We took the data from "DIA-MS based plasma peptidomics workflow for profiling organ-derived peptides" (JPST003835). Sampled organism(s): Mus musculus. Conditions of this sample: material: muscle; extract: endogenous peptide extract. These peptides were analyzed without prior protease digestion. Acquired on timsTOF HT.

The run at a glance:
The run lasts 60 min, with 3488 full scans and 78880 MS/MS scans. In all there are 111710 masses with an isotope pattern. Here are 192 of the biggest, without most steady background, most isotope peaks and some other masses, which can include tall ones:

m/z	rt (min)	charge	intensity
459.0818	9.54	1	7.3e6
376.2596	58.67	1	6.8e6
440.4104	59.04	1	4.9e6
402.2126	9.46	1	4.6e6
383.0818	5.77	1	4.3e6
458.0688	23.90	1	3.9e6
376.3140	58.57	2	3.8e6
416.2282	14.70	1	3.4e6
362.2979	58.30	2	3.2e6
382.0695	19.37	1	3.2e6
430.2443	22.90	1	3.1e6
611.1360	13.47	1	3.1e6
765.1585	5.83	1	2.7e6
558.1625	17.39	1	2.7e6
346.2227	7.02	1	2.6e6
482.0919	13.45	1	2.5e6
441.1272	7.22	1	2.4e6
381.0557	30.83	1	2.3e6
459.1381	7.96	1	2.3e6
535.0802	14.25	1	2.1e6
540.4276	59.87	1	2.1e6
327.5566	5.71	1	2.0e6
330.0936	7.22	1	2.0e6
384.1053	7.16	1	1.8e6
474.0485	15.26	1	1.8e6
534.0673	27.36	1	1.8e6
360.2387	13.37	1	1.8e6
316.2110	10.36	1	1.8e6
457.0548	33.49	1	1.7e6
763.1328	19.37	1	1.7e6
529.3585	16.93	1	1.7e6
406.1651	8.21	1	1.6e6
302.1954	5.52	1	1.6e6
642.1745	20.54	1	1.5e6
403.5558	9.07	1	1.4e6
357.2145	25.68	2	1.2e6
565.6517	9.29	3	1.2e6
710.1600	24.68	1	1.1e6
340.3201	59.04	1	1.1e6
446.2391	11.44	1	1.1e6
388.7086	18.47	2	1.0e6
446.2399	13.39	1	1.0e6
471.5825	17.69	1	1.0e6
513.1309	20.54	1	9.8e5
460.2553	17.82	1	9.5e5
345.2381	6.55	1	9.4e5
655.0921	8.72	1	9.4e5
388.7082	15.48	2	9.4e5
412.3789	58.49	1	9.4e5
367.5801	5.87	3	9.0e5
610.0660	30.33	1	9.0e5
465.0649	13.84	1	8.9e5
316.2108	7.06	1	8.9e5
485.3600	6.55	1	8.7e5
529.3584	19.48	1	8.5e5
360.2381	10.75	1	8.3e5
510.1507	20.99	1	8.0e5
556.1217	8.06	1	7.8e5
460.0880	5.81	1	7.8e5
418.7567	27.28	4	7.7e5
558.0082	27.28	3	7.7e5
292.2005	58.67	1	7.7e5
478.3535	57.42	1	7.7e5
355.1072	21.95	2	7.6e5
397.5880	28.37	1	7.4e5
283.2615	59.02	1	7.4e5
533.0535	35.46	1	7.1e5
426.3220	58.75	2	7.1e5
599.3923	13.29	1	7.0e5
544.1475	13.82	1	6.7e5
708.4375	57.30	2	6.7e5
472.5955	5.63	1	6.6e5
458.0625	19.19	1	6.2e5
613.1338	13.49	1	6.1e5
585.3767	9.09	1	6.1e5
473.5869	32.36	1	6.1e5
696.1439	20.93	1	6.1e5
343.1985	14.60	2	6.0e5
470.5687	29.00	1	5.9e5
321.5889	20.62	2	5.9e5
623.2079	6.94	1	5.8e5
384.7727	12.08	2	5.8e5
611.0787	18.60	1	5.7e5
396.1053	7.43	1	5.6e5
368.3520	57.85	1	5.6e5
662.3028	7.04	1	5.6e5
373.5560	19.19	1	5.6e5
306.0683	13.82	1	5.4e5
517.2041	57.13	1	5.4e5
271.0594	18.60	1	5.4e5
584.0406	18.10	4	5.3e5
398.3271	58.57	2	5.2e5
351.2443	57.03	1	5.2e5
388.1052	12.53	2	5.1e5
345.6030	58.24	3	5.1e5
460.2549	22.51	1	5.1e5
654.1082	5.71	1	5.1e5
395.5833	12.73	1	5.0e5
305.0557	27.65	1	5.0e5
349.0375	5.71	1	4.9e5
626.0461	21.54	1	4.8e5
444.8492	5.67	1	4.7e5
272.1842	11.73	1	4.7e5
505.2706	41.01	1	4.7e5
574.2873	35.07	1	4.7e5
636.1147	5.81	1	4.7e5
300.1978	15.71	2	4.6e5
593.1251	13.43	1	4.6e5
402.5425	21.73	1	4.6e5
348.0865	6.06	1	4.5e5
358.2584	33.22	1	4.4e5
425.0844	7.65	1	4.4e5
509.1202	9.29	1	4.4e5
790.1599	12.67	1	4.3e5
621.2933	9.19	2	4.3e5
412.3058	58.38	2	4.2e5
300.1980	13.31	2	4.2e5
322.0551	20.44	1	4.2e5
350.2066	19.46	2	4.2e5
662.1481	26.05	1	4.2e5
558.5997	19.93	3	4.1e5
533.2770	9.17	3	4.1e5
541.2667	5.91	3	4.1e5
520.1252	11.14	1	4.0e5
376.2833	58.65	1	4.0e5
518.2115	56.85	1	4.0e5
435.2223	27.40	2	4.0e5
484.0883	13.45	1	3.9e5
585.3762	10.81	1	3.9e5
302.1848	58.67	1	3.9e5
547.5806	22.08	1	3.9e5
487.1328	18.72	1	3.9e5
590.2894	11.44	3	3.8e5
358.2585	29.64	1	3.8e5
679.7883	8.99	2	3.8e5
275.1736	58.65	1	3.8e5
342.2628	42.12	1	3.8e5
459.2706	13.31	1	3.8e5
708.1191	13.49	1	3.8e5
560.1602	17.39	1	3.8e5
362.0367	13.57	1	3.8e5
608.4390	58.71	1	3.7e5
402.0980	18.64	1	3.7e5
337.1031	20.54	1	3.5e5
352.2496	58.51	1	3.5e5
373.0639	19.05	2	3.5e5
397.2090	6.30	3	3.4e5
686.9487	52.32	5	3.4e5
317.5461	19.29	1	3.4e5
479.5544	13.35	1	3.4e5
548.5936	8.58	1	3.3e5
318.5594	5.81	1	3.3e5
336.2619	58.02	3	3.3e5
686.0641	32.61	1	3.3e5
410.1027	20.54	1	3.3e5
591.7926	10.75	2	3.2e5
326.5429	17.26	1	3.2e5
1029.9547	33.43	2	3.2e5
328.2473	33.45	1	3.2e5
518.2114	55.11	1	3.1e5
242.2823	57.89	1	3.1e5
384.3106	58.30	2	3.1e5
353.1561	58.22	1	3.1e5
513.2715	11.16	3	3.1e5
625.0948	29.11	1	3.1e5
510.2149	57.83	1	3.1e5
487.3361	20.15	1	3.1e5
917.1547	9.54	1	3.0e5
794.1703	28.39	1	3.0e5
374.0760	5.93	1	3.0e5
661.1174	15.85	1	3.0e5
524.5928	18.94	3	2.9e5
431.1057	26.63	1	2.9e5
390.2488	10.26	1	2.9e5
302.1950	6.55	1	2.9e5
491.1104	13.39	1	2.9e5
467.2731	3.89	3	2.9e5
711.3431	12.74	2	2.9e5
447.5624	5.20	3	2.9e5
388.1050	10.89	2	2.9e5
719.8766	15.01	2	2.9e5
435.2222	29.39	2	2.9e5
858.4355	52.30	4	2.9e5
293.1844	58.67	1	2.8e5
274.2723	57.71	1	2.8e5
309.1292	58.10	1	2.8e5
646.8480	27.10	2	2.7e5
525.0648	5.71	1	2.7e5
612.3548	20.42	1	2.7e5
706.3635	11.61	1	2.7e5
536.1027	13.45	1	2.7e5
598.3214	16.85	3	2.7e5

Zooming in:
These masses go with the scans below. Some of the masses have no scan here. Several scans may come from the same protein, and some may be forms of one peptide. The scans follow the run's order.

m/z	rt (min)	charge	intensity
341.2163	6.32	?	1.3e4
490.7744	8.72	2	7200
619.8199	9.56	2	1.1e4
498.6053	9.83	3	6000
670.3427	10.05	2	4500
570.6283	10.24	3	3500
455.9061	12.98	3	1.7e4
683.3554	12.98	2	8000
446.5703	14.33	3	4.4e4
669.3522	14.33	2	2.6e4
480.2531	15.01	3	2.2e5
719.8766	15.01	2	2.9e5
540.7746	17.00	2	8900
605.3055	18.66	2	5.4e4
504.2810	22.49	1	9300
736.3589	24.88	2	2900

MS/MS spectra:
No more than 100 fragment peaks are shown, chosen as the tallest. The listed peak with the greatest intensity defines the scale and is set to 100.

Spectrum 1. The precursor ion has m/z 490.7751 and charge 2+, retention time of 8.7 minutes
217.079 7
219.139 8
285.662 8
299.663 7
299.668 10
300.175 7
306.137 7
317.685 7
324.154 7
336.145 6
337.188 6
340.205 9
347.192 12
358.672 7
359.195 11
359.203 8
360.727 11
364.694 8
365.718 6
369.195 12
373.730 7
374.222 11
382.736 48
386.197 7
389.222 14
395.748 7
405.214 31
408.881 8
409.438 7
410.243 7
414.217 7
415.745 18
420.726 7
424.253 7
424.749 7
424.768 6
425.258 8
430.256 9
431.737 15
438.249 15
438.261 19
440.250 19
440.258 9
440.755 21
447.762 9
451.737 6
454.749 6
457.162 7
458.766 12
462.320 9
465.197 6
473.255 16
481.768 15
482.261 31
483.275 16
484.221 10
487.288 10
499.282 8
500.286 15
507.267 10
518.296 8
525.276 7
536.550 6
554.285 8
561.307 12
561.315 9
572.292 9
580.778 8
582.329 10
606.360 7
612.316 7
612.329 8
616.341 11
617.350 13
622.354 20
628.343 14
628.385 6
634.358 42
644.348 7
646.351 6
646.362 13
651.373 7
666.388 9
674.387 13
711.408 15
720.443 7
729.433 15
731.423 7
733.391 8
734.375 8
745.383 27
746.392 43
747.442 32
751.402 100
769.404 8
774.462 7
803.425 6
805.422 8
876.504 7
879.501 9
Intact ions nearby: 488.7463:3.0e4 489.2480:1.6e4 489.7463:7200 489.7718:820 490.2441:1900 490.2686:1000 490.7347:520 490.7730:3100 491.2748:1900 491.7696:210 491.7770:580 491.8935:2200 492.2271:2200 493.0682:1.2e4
Best hit: TKEKFLQS
Assignment confidence: 0.99
Protein: Seminal vesicle secretory protein 4 (Svs4, P18419)
Marked peaks: 347.19 y3+; 622.35 y5+; 751.40 y6+; 879.50 y7+; 440.25 y7++; 359.20 b3+; 487.29 b4+; 634.36 b5+; 317.69 b5++; 747.44 b6+; 374.22 b6++; 438.25 b7++; 217.08 y2-NH3+; 733.39 y6-H2O+; 734.38 y6-NH3+; 431.74 y7-NH3++; 616.34 b5-H2O+; 729.43 b6-H2O+; 606.36 a5+; 481.77 p-H2O++; 482.26 p-NH3++; 389.22 internal-FLQ; 405.21 internal-EKF; 518.30 internal-EKFL; 440.76 y7++ M+1

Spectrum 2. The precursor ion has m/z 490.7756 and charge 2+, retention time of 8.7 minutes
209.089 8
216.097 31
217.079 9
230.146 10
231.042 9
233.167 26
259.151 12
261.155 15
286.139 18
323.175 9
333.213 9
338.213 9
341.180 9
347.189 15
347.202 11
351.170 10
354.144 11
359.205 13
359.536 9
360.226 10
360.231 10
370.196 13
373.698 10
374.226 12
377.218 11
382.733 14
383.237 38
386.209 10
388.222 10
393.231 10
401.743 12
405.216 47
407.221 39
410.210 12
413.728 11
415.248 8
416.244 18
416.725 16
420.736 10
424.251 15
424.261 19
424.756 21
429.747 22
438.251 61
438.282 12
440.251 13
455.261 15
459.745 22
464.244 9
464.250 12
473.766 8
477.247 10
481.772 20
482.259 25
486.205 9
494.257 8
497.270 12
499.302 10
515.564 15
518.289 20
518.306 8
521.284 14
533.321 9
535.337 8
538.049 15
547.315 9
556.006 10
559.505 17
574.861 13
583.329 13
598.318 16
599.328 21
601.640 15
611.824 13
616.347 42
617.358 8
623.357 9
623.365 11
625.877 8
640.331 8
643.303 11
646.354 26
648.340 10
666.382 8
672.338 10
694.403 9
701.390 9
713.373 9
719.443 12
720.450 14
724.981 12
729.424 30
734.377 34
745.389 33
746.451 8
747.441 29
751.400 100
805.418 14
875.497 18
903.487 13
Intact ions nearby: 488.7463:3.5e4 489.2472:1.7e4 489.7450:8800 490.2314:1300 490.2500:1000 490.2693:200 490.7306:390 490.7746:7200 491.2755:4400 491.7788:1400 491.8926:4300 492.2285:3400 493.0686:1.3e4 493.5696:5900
The same precursor as scan 1 and at about the same time. Shared peaks include that scan's b6+, b6++, b7++, y3+, y6+ and y7++.
Best hit: TKEKFLQS
Assignment confidence: 0.99
Protein: Seminal vesicle secretory protein 4 (Svs4, P18419)
Marked peaks: 347.19 y3+; 494.26 y4+; 751.40 y6+; 440.25 y7++; 230.15 b2+; 747.44 b6+; 374.23 b6++; 875.50 b7+; 438.25 b7++; 216.10 y2-H2O+; 217.08 y2-NH3+; 734.38 y6-NH3+; 341.18 b3-H2O+; 616.35 b5-H2O+; 729.42 b6-H2O+; 429.75 b7-NH3++; 719.44 a6+; 481.77 p-H2O++; 482.26 p-NH3++

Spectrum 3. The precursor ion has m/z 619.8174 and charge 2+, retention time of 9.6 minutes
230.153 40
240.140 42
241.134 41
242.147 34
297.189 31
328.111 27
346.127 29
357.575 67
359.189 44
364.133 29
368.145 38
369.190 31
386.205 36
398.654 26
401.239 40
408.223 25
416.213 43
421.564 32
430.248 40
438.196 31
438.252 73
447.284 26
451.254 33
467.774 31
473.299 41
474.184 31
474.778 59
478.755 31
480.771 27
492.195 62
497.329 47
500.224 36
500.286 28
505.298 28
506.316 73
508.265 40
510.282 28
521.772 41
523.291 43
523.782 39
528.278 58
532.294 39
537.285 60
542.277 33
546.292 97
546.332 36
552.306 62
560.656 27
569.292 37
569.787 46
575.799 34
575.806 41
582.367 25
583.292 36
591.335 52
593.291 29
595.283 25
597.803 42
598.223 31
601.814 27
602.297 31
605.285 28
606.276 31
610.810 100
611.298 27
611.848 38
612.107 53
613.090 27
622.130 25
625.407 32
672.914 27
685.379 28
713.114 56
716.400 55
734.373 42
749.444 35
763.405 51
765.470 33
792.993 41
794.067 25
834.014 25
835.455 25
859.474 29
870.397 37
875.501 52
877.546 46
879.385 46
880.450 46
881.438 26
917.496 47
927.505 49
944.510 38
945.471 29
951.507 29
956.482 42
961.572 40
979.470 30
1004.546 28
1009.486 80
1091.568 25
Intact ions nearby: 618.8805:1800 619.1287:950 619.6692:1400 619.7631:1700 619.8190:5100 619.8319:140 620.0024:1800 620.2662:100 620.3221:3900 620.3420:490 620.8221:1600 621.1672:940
Compared with scan 2, the neutral mass is about 258.08 Da heavier. The peaks in common include scan 2's b2+, b7+ and b7++. Moved by the same mass, divided by the ion's charge: scan 2's y3+ to 605.29 (y5+ here), y6+ to 1009.49 (y8+ here), y7++ to 569.29 (y9++ here).
Best hit: TKEKFLQSEE
Assignment confidence: 0.99
Protein: Seminal vesicle secretory protein 4 (Svs4, P18419)
Marked peaks: 364.13 y3+; 492.20 y4+; 605.29 y5+; 880.45 y7+; 1009.49 y8+; 569.29 y9++; 230.15 b2+; 359.19 b3+; 875.50 b7+; 438.25 b7++; 1091.57 b9+; 546.29 b9++; 346.13 y3-H2O+; 474.18 y4-H2O+; 944.51 b8-H2O+; 537.29 b9-H2O++; 610.81 p-H2O++; 611.30 p-NH3++

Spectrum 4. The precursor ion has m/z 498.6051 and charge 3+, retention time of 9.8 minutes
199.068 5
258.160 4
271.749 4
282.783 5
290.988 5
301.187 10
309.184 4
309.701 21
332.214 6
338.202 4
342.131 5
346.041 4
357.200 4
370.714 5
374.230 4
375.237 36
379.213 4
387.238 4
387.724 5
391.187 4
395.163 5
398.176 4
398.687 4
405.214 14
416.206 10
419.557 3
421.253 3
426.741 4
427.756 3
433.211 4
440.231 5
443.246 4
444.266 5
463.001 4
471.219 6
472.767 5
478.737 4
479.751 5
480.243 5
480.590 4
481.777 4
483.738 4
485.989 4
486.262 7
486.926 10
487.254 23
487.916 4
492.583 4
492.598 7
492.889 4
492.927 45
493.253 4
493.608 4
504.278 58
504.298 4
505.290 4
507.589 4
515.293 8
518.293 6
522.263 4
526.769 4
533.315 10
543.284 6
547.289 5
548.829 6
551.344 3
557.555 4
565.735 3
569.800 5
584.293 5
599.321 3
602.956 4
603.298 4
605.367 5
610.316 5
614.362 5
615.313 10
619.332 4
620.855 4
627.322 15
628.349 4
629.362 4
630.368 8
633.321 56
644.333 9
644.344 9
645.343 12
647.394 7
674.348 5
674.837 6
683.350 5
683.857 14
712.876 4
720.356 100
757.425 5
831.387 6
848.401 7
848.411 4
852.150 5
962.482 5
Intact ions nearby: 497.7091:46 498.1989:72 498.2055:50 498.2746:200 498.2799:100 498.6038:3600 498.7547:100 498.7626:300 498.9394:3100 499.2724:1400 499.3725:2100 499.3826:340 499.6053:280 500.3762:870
Best hit: KEKFLQSEETVR
Assignment confidence: 0.99
Protein: Seminal vesicle secretory protein 4 (Svs4, P18419)
Marked peaks: 375.24 y3+; 504.28 y4+; 633.32 y5+; 720.36 y6+; 848.41 y7+; 683.35 y11++; 533.32 b4+; 387.72 b6++; 486.26 y4-H2O+; 487.25 y4-NH3+; 615.31 y5-H2O+; 831.39 y7-NH3+; 610.32 y10-NH3++; 674.35 y11-H2O++; 674.84 y11-NH3++; 515.29 b4-H2O+; 629.36 b5-NH3+; 757.43 b6-NH3+; 379.21 b6-NH3++; 492.60 p-H2O+++; 492.93 p-NH3+++; 405.21 internal-EKF

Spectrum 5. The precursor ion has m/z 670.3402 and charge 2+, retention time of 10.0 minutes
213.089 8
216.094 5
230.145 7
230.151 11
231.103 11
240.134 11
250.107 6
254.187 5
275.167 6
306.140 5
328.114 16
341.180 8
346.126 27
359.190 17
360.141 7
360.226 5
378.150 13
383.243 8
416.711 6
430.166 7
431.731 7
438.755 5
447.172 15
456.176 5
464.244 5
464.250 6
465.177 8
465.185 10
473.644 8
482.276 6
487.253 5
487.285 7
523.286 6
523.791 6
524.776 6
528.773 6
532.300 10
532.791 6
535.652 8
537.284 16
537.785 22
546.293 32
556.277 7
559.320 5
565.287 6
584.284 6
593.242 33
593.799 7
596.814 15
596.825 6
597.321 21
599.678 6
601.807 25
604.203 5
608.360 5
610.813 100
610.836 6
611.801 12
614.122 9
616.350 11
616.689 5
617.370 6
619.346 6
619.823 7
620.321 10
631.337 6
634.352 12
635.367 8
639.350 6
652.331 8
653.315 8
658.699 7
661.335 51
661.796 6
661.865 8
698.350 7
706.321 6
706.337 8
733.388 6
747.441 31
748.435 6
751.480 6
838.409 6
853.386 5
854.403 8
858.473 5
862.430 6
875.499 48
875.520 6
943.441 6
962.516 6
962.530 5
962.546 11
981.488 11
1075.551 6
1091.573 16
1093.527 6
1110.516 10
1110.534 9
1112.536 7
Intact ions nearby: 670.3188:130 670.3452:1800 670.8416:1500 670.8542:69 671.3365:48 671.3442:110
Relative to scan 3, the neutral mass is about 101.05 Da heavier. Shared peaks include scan 3's b2+, b3+, b7+, b9+ and b9++. Moved by the same mass: scan 3's y3+ to 465.19 (y4+ here), y4+ to 593.24 (y5+ here), y5+ to 706.32 (y6+ here), y7+ to 981.49 (y8+ here), y8+ to 1110.53 (y9+ here).
Best hit: TKEKFLQSEET
Assignment confidence: 0.99
Protein: Seminal vesicle secretory protein 4 (Svs4, P18419)
Marked peaks: 378.15 y3+; 465.19 y4+; 593.24 y5+; 706.32 y6+; 853.39 y7+; 981.49 y8+; 1110.53 y9+; 619.82 y10++; 230.15 b2+; 359.19 b3+; 487.29 b4+; 634.35 b5+; 747.44 b6+; 875.50 b7+; 962.53 b8+; 1091.57 b9+; 546.29 b9++; 610.81 b10++; 360.14 y3-H2O+; 447.17 y4-H2O+; 341.18 b3-H2O+; 616.35 b5-H2O+; 858.47 b7-NH3+; 537.28 b9-H2O++; 537.79 b9-NH3++; 601.81 b10-H2O++; 661.34 p-H2O++; 328.11 internal-SEE-H2O; 346.13 internal-SEE; 620.32 y10++ M+1

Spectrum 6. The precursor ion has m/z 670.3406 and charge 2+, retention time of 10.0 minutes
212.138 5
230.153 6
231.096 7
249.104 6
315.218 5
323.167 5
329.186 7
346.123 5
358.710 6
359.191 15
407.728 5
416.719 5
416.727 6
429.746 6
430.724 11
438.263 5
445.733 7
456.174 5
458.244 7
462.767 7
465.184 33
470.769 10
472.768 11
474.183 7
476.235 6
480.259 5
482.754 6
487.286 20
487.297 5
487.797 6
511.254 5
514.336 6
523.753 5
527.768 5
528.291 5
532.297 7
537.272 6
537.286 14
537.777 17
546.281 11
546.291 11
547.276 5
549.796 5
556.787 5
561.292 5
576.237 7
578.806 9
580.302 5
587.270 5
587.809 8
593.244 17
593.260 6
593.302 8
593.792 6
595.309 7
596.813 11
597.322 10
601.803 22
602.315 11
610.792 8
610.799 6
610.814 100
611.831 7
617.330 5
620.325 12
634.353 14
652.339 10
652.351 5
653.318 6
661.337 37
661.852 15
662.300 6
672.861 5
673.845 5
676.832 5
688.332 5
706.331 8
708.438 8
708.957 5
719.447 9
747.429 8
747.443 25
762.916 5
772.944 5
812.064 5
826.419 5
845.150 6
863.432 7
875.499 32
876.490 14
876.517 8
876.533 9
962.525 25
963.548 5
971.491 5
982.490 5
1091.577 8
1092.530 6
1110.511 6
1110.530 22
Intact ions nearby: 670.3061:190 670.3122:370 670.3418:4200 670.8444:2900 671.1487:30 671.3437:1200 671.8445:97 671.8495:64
Same precursor as scan 5 and at about the same time. Recurring here: that scan's b8+, b9+, b9++, b10++, y4+, y5+, y6+ and y9+.
Best hit: TKEKFLQSEET
Assignment confidence: 0.99
Protein: Seminal vesicle secretory protein 4 (Svs4, P18419)
Marked peaks: 249.10 y2+; 465.18 y4+; 593.24 y5+; 706.33 y6+; 1110.53 y9+; 230.15 b2+; 359.19 b3+; 487.29 b4+; 634.35 b5+; 747.44 b6+; 875.50 b7+; 962.53 b8+; 1091.58 b9+; 546.29 b9++; 610.81 b10++; 231.10 y2-H2O+; 1092.53 y9-H2O+; 212.14 b2-H2O+; 617.33 b5-NH3+; 429.75 b7-NH3++; 472.77 b8-H2O++; 537.29 b9-H2O++; 537.78 b9-NH3++; 601.80 b10-H2O++; 719.45 a6+; 661.34 p-H2O++; 346.12 internal-SEE; 474.18 internal-QSEE

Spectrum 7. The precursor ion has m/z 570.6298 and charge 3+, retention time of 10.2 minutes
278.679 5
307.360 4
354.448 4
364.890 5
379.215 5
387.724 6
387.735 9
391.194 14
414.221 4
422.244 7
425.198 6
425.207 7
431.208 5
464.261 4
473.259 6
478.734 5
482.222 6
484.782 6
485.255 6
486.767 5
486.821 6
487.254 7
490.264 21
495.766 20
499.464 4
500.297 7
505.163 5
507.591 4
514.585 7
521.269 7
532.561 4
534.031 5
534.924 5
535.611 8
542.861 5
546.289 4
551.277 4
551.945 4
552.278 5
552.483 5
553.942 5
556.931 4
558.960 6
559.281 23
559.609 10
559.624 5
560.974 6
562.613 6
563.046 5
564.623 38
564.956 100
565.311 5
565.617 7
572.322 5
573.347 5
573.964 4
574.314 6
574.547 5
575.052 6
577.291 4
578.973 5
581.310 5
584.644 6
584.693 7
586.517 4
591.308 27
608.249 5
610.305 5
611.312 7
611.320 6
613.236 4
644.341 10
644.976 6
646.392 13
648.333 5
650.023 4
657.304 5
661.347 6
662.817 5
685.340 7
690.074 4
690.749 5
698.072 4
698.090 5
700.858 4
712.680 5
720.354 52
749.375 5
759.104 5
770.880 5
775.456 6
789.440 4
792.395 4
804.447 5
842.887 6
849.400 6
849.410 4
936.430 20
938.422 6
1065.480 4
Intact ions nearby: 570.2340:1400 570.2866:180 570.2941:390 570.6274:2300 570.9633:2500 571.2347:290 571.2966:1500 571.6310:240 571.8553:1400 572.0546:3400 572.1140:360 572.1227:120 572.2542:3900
Against scan 4, the neutral mass is about 216.07 Da heavier. The peaks in common include scan 4's b6++. Shifted by that mass: that scan's y3+ to 591.31 (y5+ here), y4+ to 720.35 (y6+ here), y5+ to 849.40 (y7+ here), y6+ to 936.43 (y8+ here).
Best hit: KEKFLQSEETVRES
Assignment confidence: 0.99
Protein: Seminal vesicle secretory protein 4 (Svs4, P18419)
Marked peaks: 391.19 y3+; 490.26 y4+; 591.31 y5+; 720.35 y6+; 849.40 y7+; 425.20 y7++; 936.43 y8+; 662.82 y11++; 646.39 b5+; 387.72 b6++; 495.77 b8++; 379.22 b6-NH3++; 422.24 b7-H2O++; 486.77 b8-H2O++; 487.25 b8-NH3++; 551.28 b9-H2O++; 564.62 p-H2O+++; 564.96 p-NH3+++

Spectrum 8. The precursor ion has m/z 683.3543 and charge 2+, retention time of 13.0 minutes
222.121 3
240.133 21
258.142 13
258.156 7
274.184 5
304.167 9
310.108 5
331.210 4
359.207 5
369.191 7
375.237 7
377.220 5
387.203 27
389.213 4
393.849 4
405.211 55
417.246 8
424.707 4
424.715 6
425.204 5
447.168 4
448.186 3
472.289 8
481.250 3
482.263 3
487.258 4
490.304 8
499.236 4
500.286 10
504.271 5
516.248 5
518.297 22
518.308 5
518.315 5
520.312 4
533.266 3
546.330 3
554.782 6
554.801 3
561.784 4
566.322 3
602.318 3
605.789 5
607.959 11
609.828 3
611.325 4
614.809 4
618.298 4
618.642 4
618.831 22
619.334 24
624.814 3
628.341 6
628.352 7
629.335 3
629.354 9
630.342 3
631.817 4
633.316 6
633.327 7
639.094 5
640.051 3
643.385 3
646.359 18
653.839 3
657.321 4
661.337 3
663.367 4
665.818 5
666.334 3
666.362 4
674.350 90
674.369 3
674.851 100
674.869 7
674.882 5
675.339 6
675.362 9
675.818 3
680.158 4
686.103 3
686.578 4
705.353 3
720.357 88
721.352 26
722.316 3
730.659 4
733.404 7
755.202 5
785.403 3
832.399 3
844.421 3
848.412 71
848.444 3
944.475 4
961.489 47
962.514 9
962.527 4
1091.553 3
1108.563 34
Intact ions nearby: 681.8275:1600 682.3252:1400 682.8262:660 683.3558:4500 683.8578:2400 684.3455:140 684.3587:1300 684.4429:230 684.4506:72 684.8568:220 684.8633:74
Compared with scan 4, this peptide measures about 128.10 Da lighter. Recurring here: scan 4's y3+, y4+, y5+, y6+ and y7+. Shifted by that mass: that scan's b4+ to 405.21 (b3+ here).
Best hit: EKFLQSEETVR
Assignment confidence: 0.99
Protein: Seminal vesicle secretory protein 4 (Svs4, P18419)
Marked peaks: 274.18 y2+; 375.24 y3+; 504.27 y4+; 633.32 y5+; 720.36 y6+; 848.41 y7+; 424.71 y7++; 961.49 y8+; 481.25 y8++; 1108.56 y9+; 554.78 y9++; 618.83 y10++; 258.14 b2+; 405.21 b3+; 518.30 b4+; 646.36 b5+; 487.26 y4-NH3+; 944.48 y8-NH3+; 1091.55 y9-NH3+; 609.83 y10-H2O++; 240.13 b2-H2O+; 387.20 b3-H2O+; 500.29 b4-H2O+; 628.34 b5-H2O+; 629.34 b5-NH3+; 844.42 b7-H2O+; 377.22 a3+; 674.35 p-H2O++; 674.85 p-NH3++; 447.17 internal-SEET; 619.33 y10++ M+1

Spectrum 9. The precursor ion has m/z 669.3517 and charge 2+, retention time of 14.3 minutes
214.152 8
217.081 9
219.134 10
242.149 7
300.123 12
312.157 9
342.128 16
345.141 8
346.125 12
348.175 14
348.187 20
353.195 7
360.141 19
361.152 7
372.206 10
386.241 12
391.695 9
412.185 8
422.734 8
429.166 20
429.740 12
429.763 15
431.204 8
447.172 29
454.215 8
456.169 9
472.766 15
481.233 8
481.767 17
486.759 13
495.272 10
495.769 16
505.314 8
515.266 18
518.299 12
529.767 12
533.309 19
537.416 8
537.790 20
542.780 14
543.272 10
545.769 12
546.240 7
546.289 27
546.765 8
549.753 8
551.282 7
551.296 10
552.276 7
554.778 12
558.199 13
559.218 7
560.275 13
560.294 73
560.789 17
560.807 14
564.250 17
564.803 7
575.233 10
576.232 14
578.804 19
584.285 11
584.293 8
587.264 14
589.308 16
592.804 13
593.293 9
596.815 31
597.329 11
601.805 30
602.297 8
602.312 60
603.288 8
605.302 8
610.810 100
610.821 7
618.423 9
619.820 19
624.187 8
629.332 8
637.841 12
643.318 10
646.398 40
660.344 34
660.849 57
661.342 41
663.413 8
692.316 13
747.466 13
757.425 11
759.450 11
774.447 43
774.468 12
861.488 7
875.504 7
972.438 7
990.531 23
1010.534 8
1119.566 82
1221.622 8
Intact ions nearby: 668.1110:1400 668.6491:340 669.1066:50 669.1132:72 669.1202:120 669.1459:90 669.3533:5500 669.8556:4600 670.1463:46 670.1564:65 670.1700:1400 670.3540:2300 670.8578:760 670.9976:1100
Against scan 4, this peptide measures about 156.10 Da lighter. Shared peaks include that scan's b4+. Moved by the same mass, divided by the ion's charge: scan 4's y3+ to 219.13 (y2+ here), y4+ to 348.18 (y3+ here), y6+ to 564.25 (y5+ here), y7+ to 692.32 (y6+ here), y11++ to 605.30 (y10++ here).
Best hit: KEKFLQSEETV
Assignment confidence: 0.99
Protein: Seminal vesicle secretory protein 4 (Svs4, P18419)
Marked peaks: 219.13 y2+; 348.18 y3+; 564.25 y5+; 692.32 y6+; 605.30 y10++; 386.24 b3+; 533.31 b4+; 646.40 b5+; 774.45 b6+; 861.49 b7+; 990.53 b8+; 495.77 b8++; 1119.57 b9+; 560.29 b9++; 610.81 b10++; 546.24 y5-H2O+; 757.43 b6-NH3+; 422.73 b7-NH3++; 486.76 b8-H2O++; 551.28 b9-H2O++; 601.81 b10-H2O++; 602.30 b10-NH3++; 505.31 a4+; 660.34 p-H2O++; 660.85 p-NH3++; 342.13 internal-EET-H2O; 345.14 internal-QSE; 346.13 internal-SEE; 360.14 internal-EET; 447.17 internal-SEET; 518.30 internal-EKFL

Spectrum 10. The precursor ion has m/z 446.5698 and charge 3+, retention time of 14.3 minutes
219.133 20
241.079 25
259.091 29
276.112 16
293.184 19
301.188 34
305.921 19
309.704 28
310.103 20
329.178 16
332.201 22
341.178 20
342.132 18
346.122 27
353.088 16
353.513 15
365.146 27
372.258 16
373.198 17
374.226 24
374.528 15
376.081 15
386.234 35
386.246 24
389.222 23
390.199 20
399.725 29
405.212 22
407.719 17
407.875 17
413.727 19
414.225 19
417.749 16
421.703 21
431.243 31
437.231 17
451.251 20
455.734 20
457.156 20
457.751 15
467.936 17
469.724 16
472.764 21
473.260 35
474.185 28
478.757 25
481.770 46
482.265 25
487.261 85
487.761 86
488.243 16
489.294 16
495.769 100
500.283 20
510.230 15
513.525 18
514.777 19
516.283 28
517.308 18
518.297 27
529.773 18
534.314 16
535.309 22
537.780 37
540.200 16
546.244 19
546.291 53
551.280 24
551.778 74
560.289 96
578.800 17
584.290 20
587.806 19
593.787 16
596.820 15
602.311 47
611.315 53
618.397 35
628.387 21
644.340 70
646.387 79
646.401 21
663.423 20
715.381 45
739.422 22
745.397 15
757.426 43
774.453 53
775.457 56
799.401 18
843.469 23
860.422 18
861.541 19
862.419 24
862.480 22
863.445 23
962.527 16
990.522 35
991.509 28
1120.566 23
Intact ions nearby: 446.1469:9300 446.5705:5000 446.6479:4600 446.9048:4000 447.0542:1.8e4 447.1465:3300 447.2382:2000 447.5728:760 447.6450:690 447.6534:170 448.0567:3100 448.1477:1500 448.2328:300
Same neutral mass as scan 9, at another charge and at about the same time. Shared peaks include scan 9's b3+, b5+, b6+, b8+, b8++, b9++ and y2+.
Best hit: KEKFLQSEETV
Assignment confidence: 0.98
Protein: Seminal vesicle secretory protein 4 (Svs4, P18419)
Marked peaks: 219.13 y2+; 386.23 b3+; 646.39 b5+; 774.45 b6+; 431.24 b7++; 990.52 b8+; 495.77 b8++; 560.29 b9++; 546.24 y5-H2O+; 516.28 b4-NH3+; 628.39 b5-H2O+; 757.43 b6-NH3+; 843.47 b7-H2O+; 487.26 b8-NH3++; 551.28 b9-H2O++; 551.78 b9-NH3++; 618.40 a5+; 962.53 a8+; 329.18 internal-LQS; 346.12 internal-SEE; 405.21 internal-EKF; 517.31 internal-KFLQ; 518.30 internal-EKFL; 487.76 b8-NH3++ M+1

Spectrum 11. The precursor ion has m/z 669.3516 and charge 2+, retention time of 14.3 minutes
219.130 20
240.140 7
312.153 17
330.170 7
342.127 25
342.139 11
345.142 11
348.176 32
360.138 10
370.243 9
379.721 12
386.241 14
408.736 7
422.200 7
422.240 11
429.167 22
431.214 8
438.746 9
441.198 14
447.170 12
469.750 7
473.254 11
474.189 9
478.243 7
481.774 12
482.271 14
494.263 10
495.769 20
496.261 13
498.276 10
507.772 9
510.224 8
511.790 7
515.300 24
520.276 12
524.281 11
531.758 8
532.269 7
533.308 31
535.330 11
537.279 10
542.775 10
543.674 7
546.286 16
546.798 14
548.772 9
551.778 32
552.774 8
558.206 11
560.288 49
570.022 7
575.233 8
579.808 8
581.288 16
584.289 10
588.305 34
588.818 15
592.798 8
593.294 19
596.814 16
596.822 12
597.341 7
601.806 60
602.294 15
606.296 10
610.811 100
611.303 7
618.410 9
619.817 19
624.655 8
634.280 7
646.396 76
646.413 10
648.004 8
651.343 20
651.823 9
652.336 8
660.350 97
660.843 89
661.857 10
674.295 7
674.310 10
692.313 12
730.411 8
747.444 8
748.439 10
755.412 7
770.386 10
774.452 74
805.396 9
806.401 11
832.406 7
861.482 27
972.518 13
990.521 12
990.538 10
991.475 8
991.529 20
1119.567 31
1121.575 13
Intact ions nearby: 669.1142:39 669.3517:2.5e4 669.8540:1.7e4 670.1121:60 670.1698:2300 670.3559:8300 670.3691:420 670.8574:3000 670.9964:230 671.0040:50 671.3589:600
The same precursor as scan 9 and at about the same time. Shared peaks include scan 9's b8+, b8++, b9+, b9++, b10++, y2+, y3+ and y6+.
Best hit: KEKFLQSEETV
Assignment confidence: 0.99
Protein: Seminal vesicle secretory protein 4 (Svs4, P18419)
Marked peaks: 219.13 y2+; 348.18 y3+; 692.31 y6+; 805.40 y7+; 386.24 b3+; 533.31 b4+; 646.40 b5+; 774.45 b6+; 861.48 b7+; 990.52 b8+; 495.77 b8++; 1119.57 b9+; 560.29 b9++; 610.81 b10++; 330.17 y3-H2O+; 674.30 y6-H2O+; 532.27 y9-NH3++; 515.30 b4-H2O+; 422.24 b7-H2O++; 972.52 b8-H2O+; 551.78 b9-NH3++; 601.81 b10-H2O++; 602.29 b10-NH3++; 660.35 p-H2O++; 660.84 p-NH3++; 342.13 internal-EET-H2O; 345.14 internal-QSE; 360.14 internal-EET; 447.17 internal-SEET

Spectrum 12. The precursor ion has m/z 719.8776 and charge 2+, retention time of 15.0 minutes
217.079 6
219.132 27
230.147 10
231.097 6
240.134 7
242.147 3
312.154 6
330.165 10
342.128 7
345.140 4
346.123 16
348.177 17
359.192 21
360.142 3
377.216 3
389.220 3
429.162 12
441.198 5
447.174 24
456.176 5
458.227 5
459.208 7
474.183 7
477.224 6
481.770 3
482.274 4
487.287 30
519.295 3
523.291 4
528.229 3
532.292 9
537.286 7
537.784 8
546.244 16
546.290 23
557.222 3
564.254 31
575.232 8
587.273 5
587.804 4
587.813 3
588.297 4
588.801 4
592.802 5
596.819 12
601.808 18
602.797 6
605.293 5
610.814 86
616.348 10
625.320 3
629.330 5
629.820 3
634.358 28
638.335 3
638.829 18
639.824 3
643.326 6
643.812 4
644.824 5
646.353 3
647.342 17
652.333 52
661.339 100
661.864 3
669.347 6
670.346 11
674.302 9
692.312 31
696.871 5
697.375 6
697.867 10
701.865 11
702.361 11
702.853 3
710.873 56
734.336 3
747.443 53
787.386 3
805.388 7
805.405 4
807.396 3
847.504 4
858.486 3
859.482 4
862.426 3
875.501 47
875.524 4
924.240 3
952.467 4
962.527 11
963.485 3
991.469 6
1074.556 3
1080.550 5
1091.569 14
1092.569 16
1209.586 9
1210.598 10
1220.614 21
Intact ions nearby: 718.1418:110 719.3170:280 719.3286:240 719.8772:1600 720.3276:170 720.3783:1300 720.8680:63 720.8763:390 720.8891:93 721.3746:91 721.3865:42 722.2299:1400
Compared with scan 6, this peptide measures about 99.07 Da heavier. Shared peaks include that scan's b4+, b5+, b6+, b7+, b8+, b9+, b9++ and b10++. Shifted by that mass: that scan's y2+ to 348.18 (y3+ here), y4+ to 564.25 (y5+ here), y5+ to 692.31 (y6+ here), y6+ to 805.39 (y7+ here), y9+ to 1209.59 (y10+ here).
Best hit: TKEKFLQSEETV
Assignment confidence: 0.99
Protein: Seminal vesicle secretory protein 4 (Svs4, P18419)
Marked peaks: 219.13 y2+; 348.18 y3+; 477.22 y4+; 564.25 y5+; 692.31 y6+; 805.39 y7+; 952.47 y8+; 1080.55 y9+; 1209.59 y10+; 605.29 y10++; 669.35 y11++; 230.15 b2+; 359.19 b3+; 487.29 b4+; 634.36 b5+; 747.44 b6+; 875.50 b7+; 962.53 b8+; 481.77 b8++; 1091.57 b9+; 546.29 b9++; 1220.61 b10+; 610.81 b10++; 661.34 b11++; 330.17 y3-H2O+; 459.21 y4-H2O+; 546.24 y5-H2O+; 674.30 y6-H2O+; 787.39 y7-H2O+; 616.35 b5-H2O+; 858.49 b7-NH3+; 1074.56 b9-NH3+; 537.29 b9-H2O++; 537.78 b9-NH3++; 601.81 b10-H2O++; 652.33 b11-H2O++; 847.50 a7+; 710.87 p-H2O++; 231.10 internal-ET; 342.13 internal-EET-H2O; 345.14 internal-QSE; 346.12 internal-SEE; 360.14 internal-EET; 389.22 internal-FLQ; 447.17 internal-SEET; 458.23 internal-LQSE; 474.18 internal-QSEE; 1092.57 b9+ M+1; 1210.60 y10+ M+1

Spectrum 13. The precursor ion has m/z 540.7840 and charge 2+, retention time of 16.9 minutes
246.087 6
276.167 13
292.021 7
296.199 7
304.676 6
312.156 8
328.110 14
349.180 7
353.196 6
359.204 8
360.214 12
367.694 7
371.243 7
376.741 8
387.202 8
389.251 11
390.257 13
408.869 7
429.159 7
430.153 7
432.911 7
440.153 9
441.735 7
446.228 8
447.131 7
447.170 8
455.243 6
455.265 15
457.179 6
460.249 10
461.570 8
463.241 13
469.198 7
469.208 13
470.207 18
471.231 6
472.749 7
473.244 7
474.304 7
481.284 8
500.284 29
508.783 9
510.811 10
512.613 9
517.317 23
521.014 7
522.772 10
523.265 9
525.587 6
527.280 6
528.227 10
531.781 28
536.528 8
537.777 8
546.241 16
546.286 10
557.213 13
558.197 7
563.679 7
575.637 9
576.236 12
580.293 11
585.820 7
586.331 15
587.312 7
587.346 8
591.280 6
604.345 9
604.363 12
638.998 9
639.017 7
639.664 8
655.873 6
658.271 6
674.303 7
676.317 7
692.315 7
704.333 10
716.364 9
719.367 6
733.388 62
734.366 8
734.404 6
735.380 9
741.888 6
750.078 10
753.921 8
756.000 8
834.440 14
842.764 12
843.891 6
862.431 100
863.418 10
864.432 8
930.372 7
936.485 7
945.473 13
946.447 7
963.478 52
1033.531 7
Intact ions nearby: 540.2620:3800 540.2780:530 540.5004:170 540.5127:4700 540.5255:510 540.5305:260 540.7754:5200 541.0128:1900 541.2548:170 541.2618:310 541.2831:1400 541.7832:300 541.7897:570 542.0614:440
Against scan 10, this peptide measures about 257.13 Da lighter. Moved by the same mass: that scan's b5+ to 389.25 (b3+ here), b6+ to 517.32 (b4+ here), b8+ to 733.39 (b6+ here).
Best hit: KFLQSEETV
Assignment confidence: 0.99
Protein: Seminal vesicle secretory protein 4 (Svs4, P18419)
Marked peaks: 692.32 y6+; 276.17 b2+; 389.25 b3+; 517.32 b4+; 604.35 b5+; 733.39 b6+; 862.43 b7+; 963.48 b8+; 546.24 y5-H2O+; 674.30 y6-H2O+; 371.24 b3-H2O+; 500.28 b4-NH3+; 586.33 b5-H2O+; 587.31 b5-NH3+; 716.36 b6-NH3+; 945.47 b8-H2O+; 946.45 b8-NH3+; 473.24 b8-H2O++; 834.44 a7+; 531.78 p-H2O++; 447.17 internal-SEET

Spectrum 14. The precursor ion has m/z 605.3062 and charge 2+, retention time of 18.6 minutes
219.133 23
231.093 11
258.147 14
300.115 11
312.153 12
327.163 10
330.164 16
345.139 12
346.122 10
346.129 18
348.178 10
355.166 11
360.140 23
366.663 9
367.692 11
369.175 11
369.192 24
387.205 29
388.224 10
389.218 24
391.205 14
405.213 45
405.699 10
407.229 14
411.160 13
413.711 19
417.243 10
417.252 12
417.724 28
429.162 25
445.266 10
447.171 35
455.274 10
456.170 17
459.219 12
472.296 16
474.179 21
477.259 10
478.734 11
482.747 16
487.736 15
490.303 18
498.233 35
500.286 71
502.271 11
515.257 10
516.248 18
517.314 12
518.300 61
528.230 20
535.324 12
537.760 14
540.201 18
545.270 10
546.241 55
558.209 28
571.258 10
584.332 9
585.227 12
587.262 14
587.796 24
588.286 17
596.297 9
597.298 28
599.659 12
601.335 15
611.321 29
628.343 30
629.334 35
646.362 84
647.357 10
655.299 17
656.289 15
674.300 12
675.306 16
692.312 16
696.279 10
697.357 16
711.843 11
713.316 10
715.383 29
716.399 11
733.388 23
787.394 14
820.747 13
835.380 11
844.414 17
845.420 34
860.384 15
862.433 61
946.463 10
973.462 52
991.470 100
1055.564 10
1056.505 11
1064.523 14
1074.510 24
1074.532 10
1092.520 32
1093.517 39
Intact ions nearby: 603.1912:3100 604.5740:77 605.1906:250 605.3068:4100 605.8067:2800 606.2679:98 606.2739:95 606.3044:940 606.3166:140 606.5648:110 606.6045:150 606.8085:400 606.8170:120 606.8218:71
Relative to scan 10, this peptide measures about 128.09 Da lighter. The peaks in common include that scan's y2+. Shifted by that mass: scan 10's b3+ to 258.15 (b2+ here), b5+ to 518.30 (b4+ here), b6+ to 646.36 (b5+ here), b8+ to 862.43 (b7+ here).
Best hit: EKFLQSEETV
Assignment confidence: 0.99
Protein: Seminal vesicle secretory protein 4 (Svs4, P18419)
Marked peaks: 219.13 y2+; 348.18 y3+; 692.31 y6+; 258.15 b2+; 405.21 b3+; 518.30 b4+; 646.36 b5+; 733.39 b6+; 862.43 b7+; 991.47 b8+; 1092.52 b9+; 330.16 y3-H2O+; 546.24 y5-H2O+; 674.30 y6-H2O+; 787.39 y7-H2O+; 387.21 b3-H2O+; 500.29 b4-H2O+; 628.34 b5-H2O+; 629.33 b5-NH3+; 715.38 b6-H2O+; 844.41 b7-H2O+; 845.42 b7-NH3+; 973.46 b8-H2O+; 487.74 b8-NH3++; 1074.51 b9-H2O+; 537.76 b9-H2O++; 490.30 a4+; 1064.52 a9+; 596.30 p-H2O++; 345.14 internal-QSE; 360.14 internal-EET; 389.22 internal-FLQ; 447.17 internal-SEET; 517.31 internal-KFLQ; 1093.52 b9+ M+1

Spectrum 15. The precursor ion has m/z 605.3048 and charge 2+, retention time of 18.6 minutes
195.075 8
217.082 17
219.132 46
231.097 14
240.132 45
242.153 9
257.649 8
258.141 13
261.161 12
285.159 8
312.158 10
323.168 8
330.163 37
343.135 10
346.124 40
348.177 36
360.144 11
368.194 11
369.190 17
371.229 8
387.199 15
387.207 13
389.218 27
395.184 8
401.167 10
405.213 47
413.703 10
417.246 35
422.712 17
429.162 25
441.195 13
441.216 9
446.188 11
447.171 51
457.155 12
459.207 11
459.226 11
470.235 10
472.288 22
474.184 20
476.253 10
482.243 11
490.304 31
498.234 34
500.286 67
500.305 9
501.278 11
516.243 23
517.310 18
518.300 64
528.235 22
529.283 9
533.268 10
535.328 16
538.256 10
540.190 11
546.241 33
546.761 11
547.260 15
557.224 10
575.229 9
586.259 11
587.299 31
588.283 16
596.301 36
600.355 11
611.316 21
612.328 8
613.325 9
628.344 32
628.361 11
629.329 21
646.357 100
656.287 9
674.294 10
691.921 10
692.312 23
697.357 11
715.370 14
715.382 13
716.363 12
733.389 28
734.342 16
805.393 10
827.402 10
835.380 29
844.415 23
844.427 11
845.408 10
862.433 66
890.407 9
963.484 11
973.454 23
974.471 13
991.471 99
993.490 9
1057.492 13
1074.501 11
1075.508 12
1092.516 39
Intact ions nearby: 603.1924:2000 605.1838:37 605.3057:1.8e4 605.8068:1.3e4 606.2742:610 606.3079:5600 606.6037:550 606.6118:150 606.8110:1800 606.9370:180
The same precursor as scan 14 and at about the same time. Shared peaks include that scan's b5+, b6+, b7+, b8+, b9+, y2+, y3+ and y6+.
Best hit: EKFLQSEETV
Assignment confidence: 0.99
Protein: Seminal vesicle secretory protein 4 (Svs4, P18419)
Marked peaks: 219.13 y2+; 348.18 y3+; 692.31 y6+; 805.39 y7+; 258.14 b2+; 405.21 b3+; 518.30 b4+; 646.36 b5+; 733.39 b6+; 862.43 b7+; 991.47 b8+; 1092.52 b9+; 546.76 b9++; 330.16 y3-H2O+; 459.21 y4-H2O+; 546.24 y5-H2O+; 674.29 y6-H2O+; 240.13 b2-H2O+; 387.20 b3-H2O+; 500.29 b4-H2O+; 501.28 b4-NH3+; 628.34 b5-H2O+; 629.33 b5-NH3+; 715.38 b6-H2O+; 716.36 b6-NH3+; 844.42 b7-H2O+; 845.41 b7-NH3+; 422.71 b7-H2O++; 973.45 b8-H2O+; 1074.50 b9-H2O+; 1075.51 b9-NH3+; 538.26 b9-NH3++; 490.30 a4+; 963.48 a8+; 596.30 p-H2O++; 217.08 internal-SE; 231.10 internal-ET; 261.16 internal-FL; 346.12 internal-SEE; 389.22 internal-FLQ; 447.17 internal-SEET; 474.18 internal-QSEE; 476.25 internal-FLQS; 517.31 internal-KFLQ

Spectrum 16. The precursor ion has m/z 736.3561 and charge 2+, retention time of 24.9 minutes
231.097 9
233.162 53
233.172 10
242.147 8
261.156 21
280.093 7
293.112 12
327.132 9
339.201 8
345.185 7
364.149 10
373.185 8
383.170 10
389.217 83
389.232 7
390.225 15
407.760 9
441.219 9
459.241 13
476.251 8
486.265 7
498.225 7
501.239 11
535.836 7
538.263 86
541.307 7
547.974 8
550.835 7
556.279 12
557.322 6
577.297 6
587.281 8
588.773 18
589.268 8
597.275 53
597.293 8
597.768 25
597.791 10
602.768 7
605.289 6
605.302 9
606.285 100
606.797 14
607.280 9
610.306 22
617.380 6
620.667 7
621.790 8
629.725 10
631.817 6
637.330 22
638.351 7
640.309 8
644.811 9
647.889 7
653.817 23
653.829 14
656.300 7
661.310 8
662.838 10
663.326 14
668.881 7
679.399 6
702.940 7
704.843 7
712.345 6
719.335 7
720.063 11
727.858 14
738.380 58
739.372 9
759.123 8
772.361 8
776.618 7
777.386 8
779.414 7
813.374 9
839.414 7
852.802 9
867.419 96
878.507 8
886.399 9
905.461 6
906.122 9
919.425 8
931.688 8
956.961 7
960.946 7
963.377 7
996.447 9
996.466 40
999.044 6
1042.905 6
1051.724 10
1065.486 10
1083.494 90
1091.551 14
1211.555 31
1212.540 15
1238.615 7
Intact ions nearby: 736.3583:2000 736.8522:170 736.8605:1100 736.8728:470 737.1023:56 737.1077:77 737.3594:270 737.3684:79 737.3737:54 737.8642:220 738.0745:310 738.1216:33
Best hit: FLQSEETVRESF
Assignment confidence: 0.99
Protein: Seminal vesicle secretory protein 4 (Svs4, P18419)
Marked peaks: 538.26 y4+; 637.33 y5+; 738.38 y6+; 867.42 y7+; 996.47 y8+; 1083.49 y9+; 1211.56 y10+; 606.29 y10++; 261.16 b2+; 389.22 b3+; 476.25 b4+; 605.29 b5+; 610.31 b10++; 653.82 b11++; 364.15 y3-H2O+; 1065.49 y9-H2O+; 597.28 y10-H2O++; 597.77 y10-NH3++; 587.28 b5-H2O+; 644.81 b11-H2O++; 233.16 a2+; 577.30 a5+; 231.10 internal-ET; 373.19 internal-RES; 486.27 internal-ETVR

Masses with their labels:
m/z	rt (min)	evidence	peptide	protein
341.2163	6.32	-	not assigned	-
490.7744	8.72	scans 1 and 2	TKEKFLQS	Svs4
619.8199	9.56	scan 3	TKEKFLQSEE	Svs4
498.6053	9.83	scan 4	KEKFLQSEETVR	Svs4
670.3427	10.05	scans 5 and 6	TKEKFLQSEET	Svs4
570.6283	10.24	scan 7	KEKFLQSEETVRES	Svs4
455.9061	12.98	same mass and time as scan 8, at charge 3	EKFLQSEETVR	Svs4
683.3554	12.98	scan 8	EKFLQSEETVR	Svs4
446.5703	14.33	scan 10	KEKFLQSEETV	Svs4
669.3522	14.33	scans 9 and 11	KEKFLQSEETV	Svs4
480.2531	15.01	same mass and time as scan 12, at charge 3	TKEKFLQSEETV	Svs4
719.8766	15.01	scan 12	TKEKFLQSEETV	Svs4
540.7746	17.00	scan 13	KFLQSEETV	Svs4
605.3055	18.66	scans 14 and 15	EKFLQSEETV	Svs4
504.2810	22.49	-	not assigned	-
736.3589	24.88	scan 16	FLQSEETVRESF	Svs4

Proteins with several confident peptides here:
- Scans 1, 2, 3, 4, 5, 6, 7, 8, 9, 10, 11, 12, 13, 14, 15 and 16: 11 peptides of Seminal vesicle secretory protein 4 (Svs4, P18419). These scans cover residues 24-39 of its 113 residues.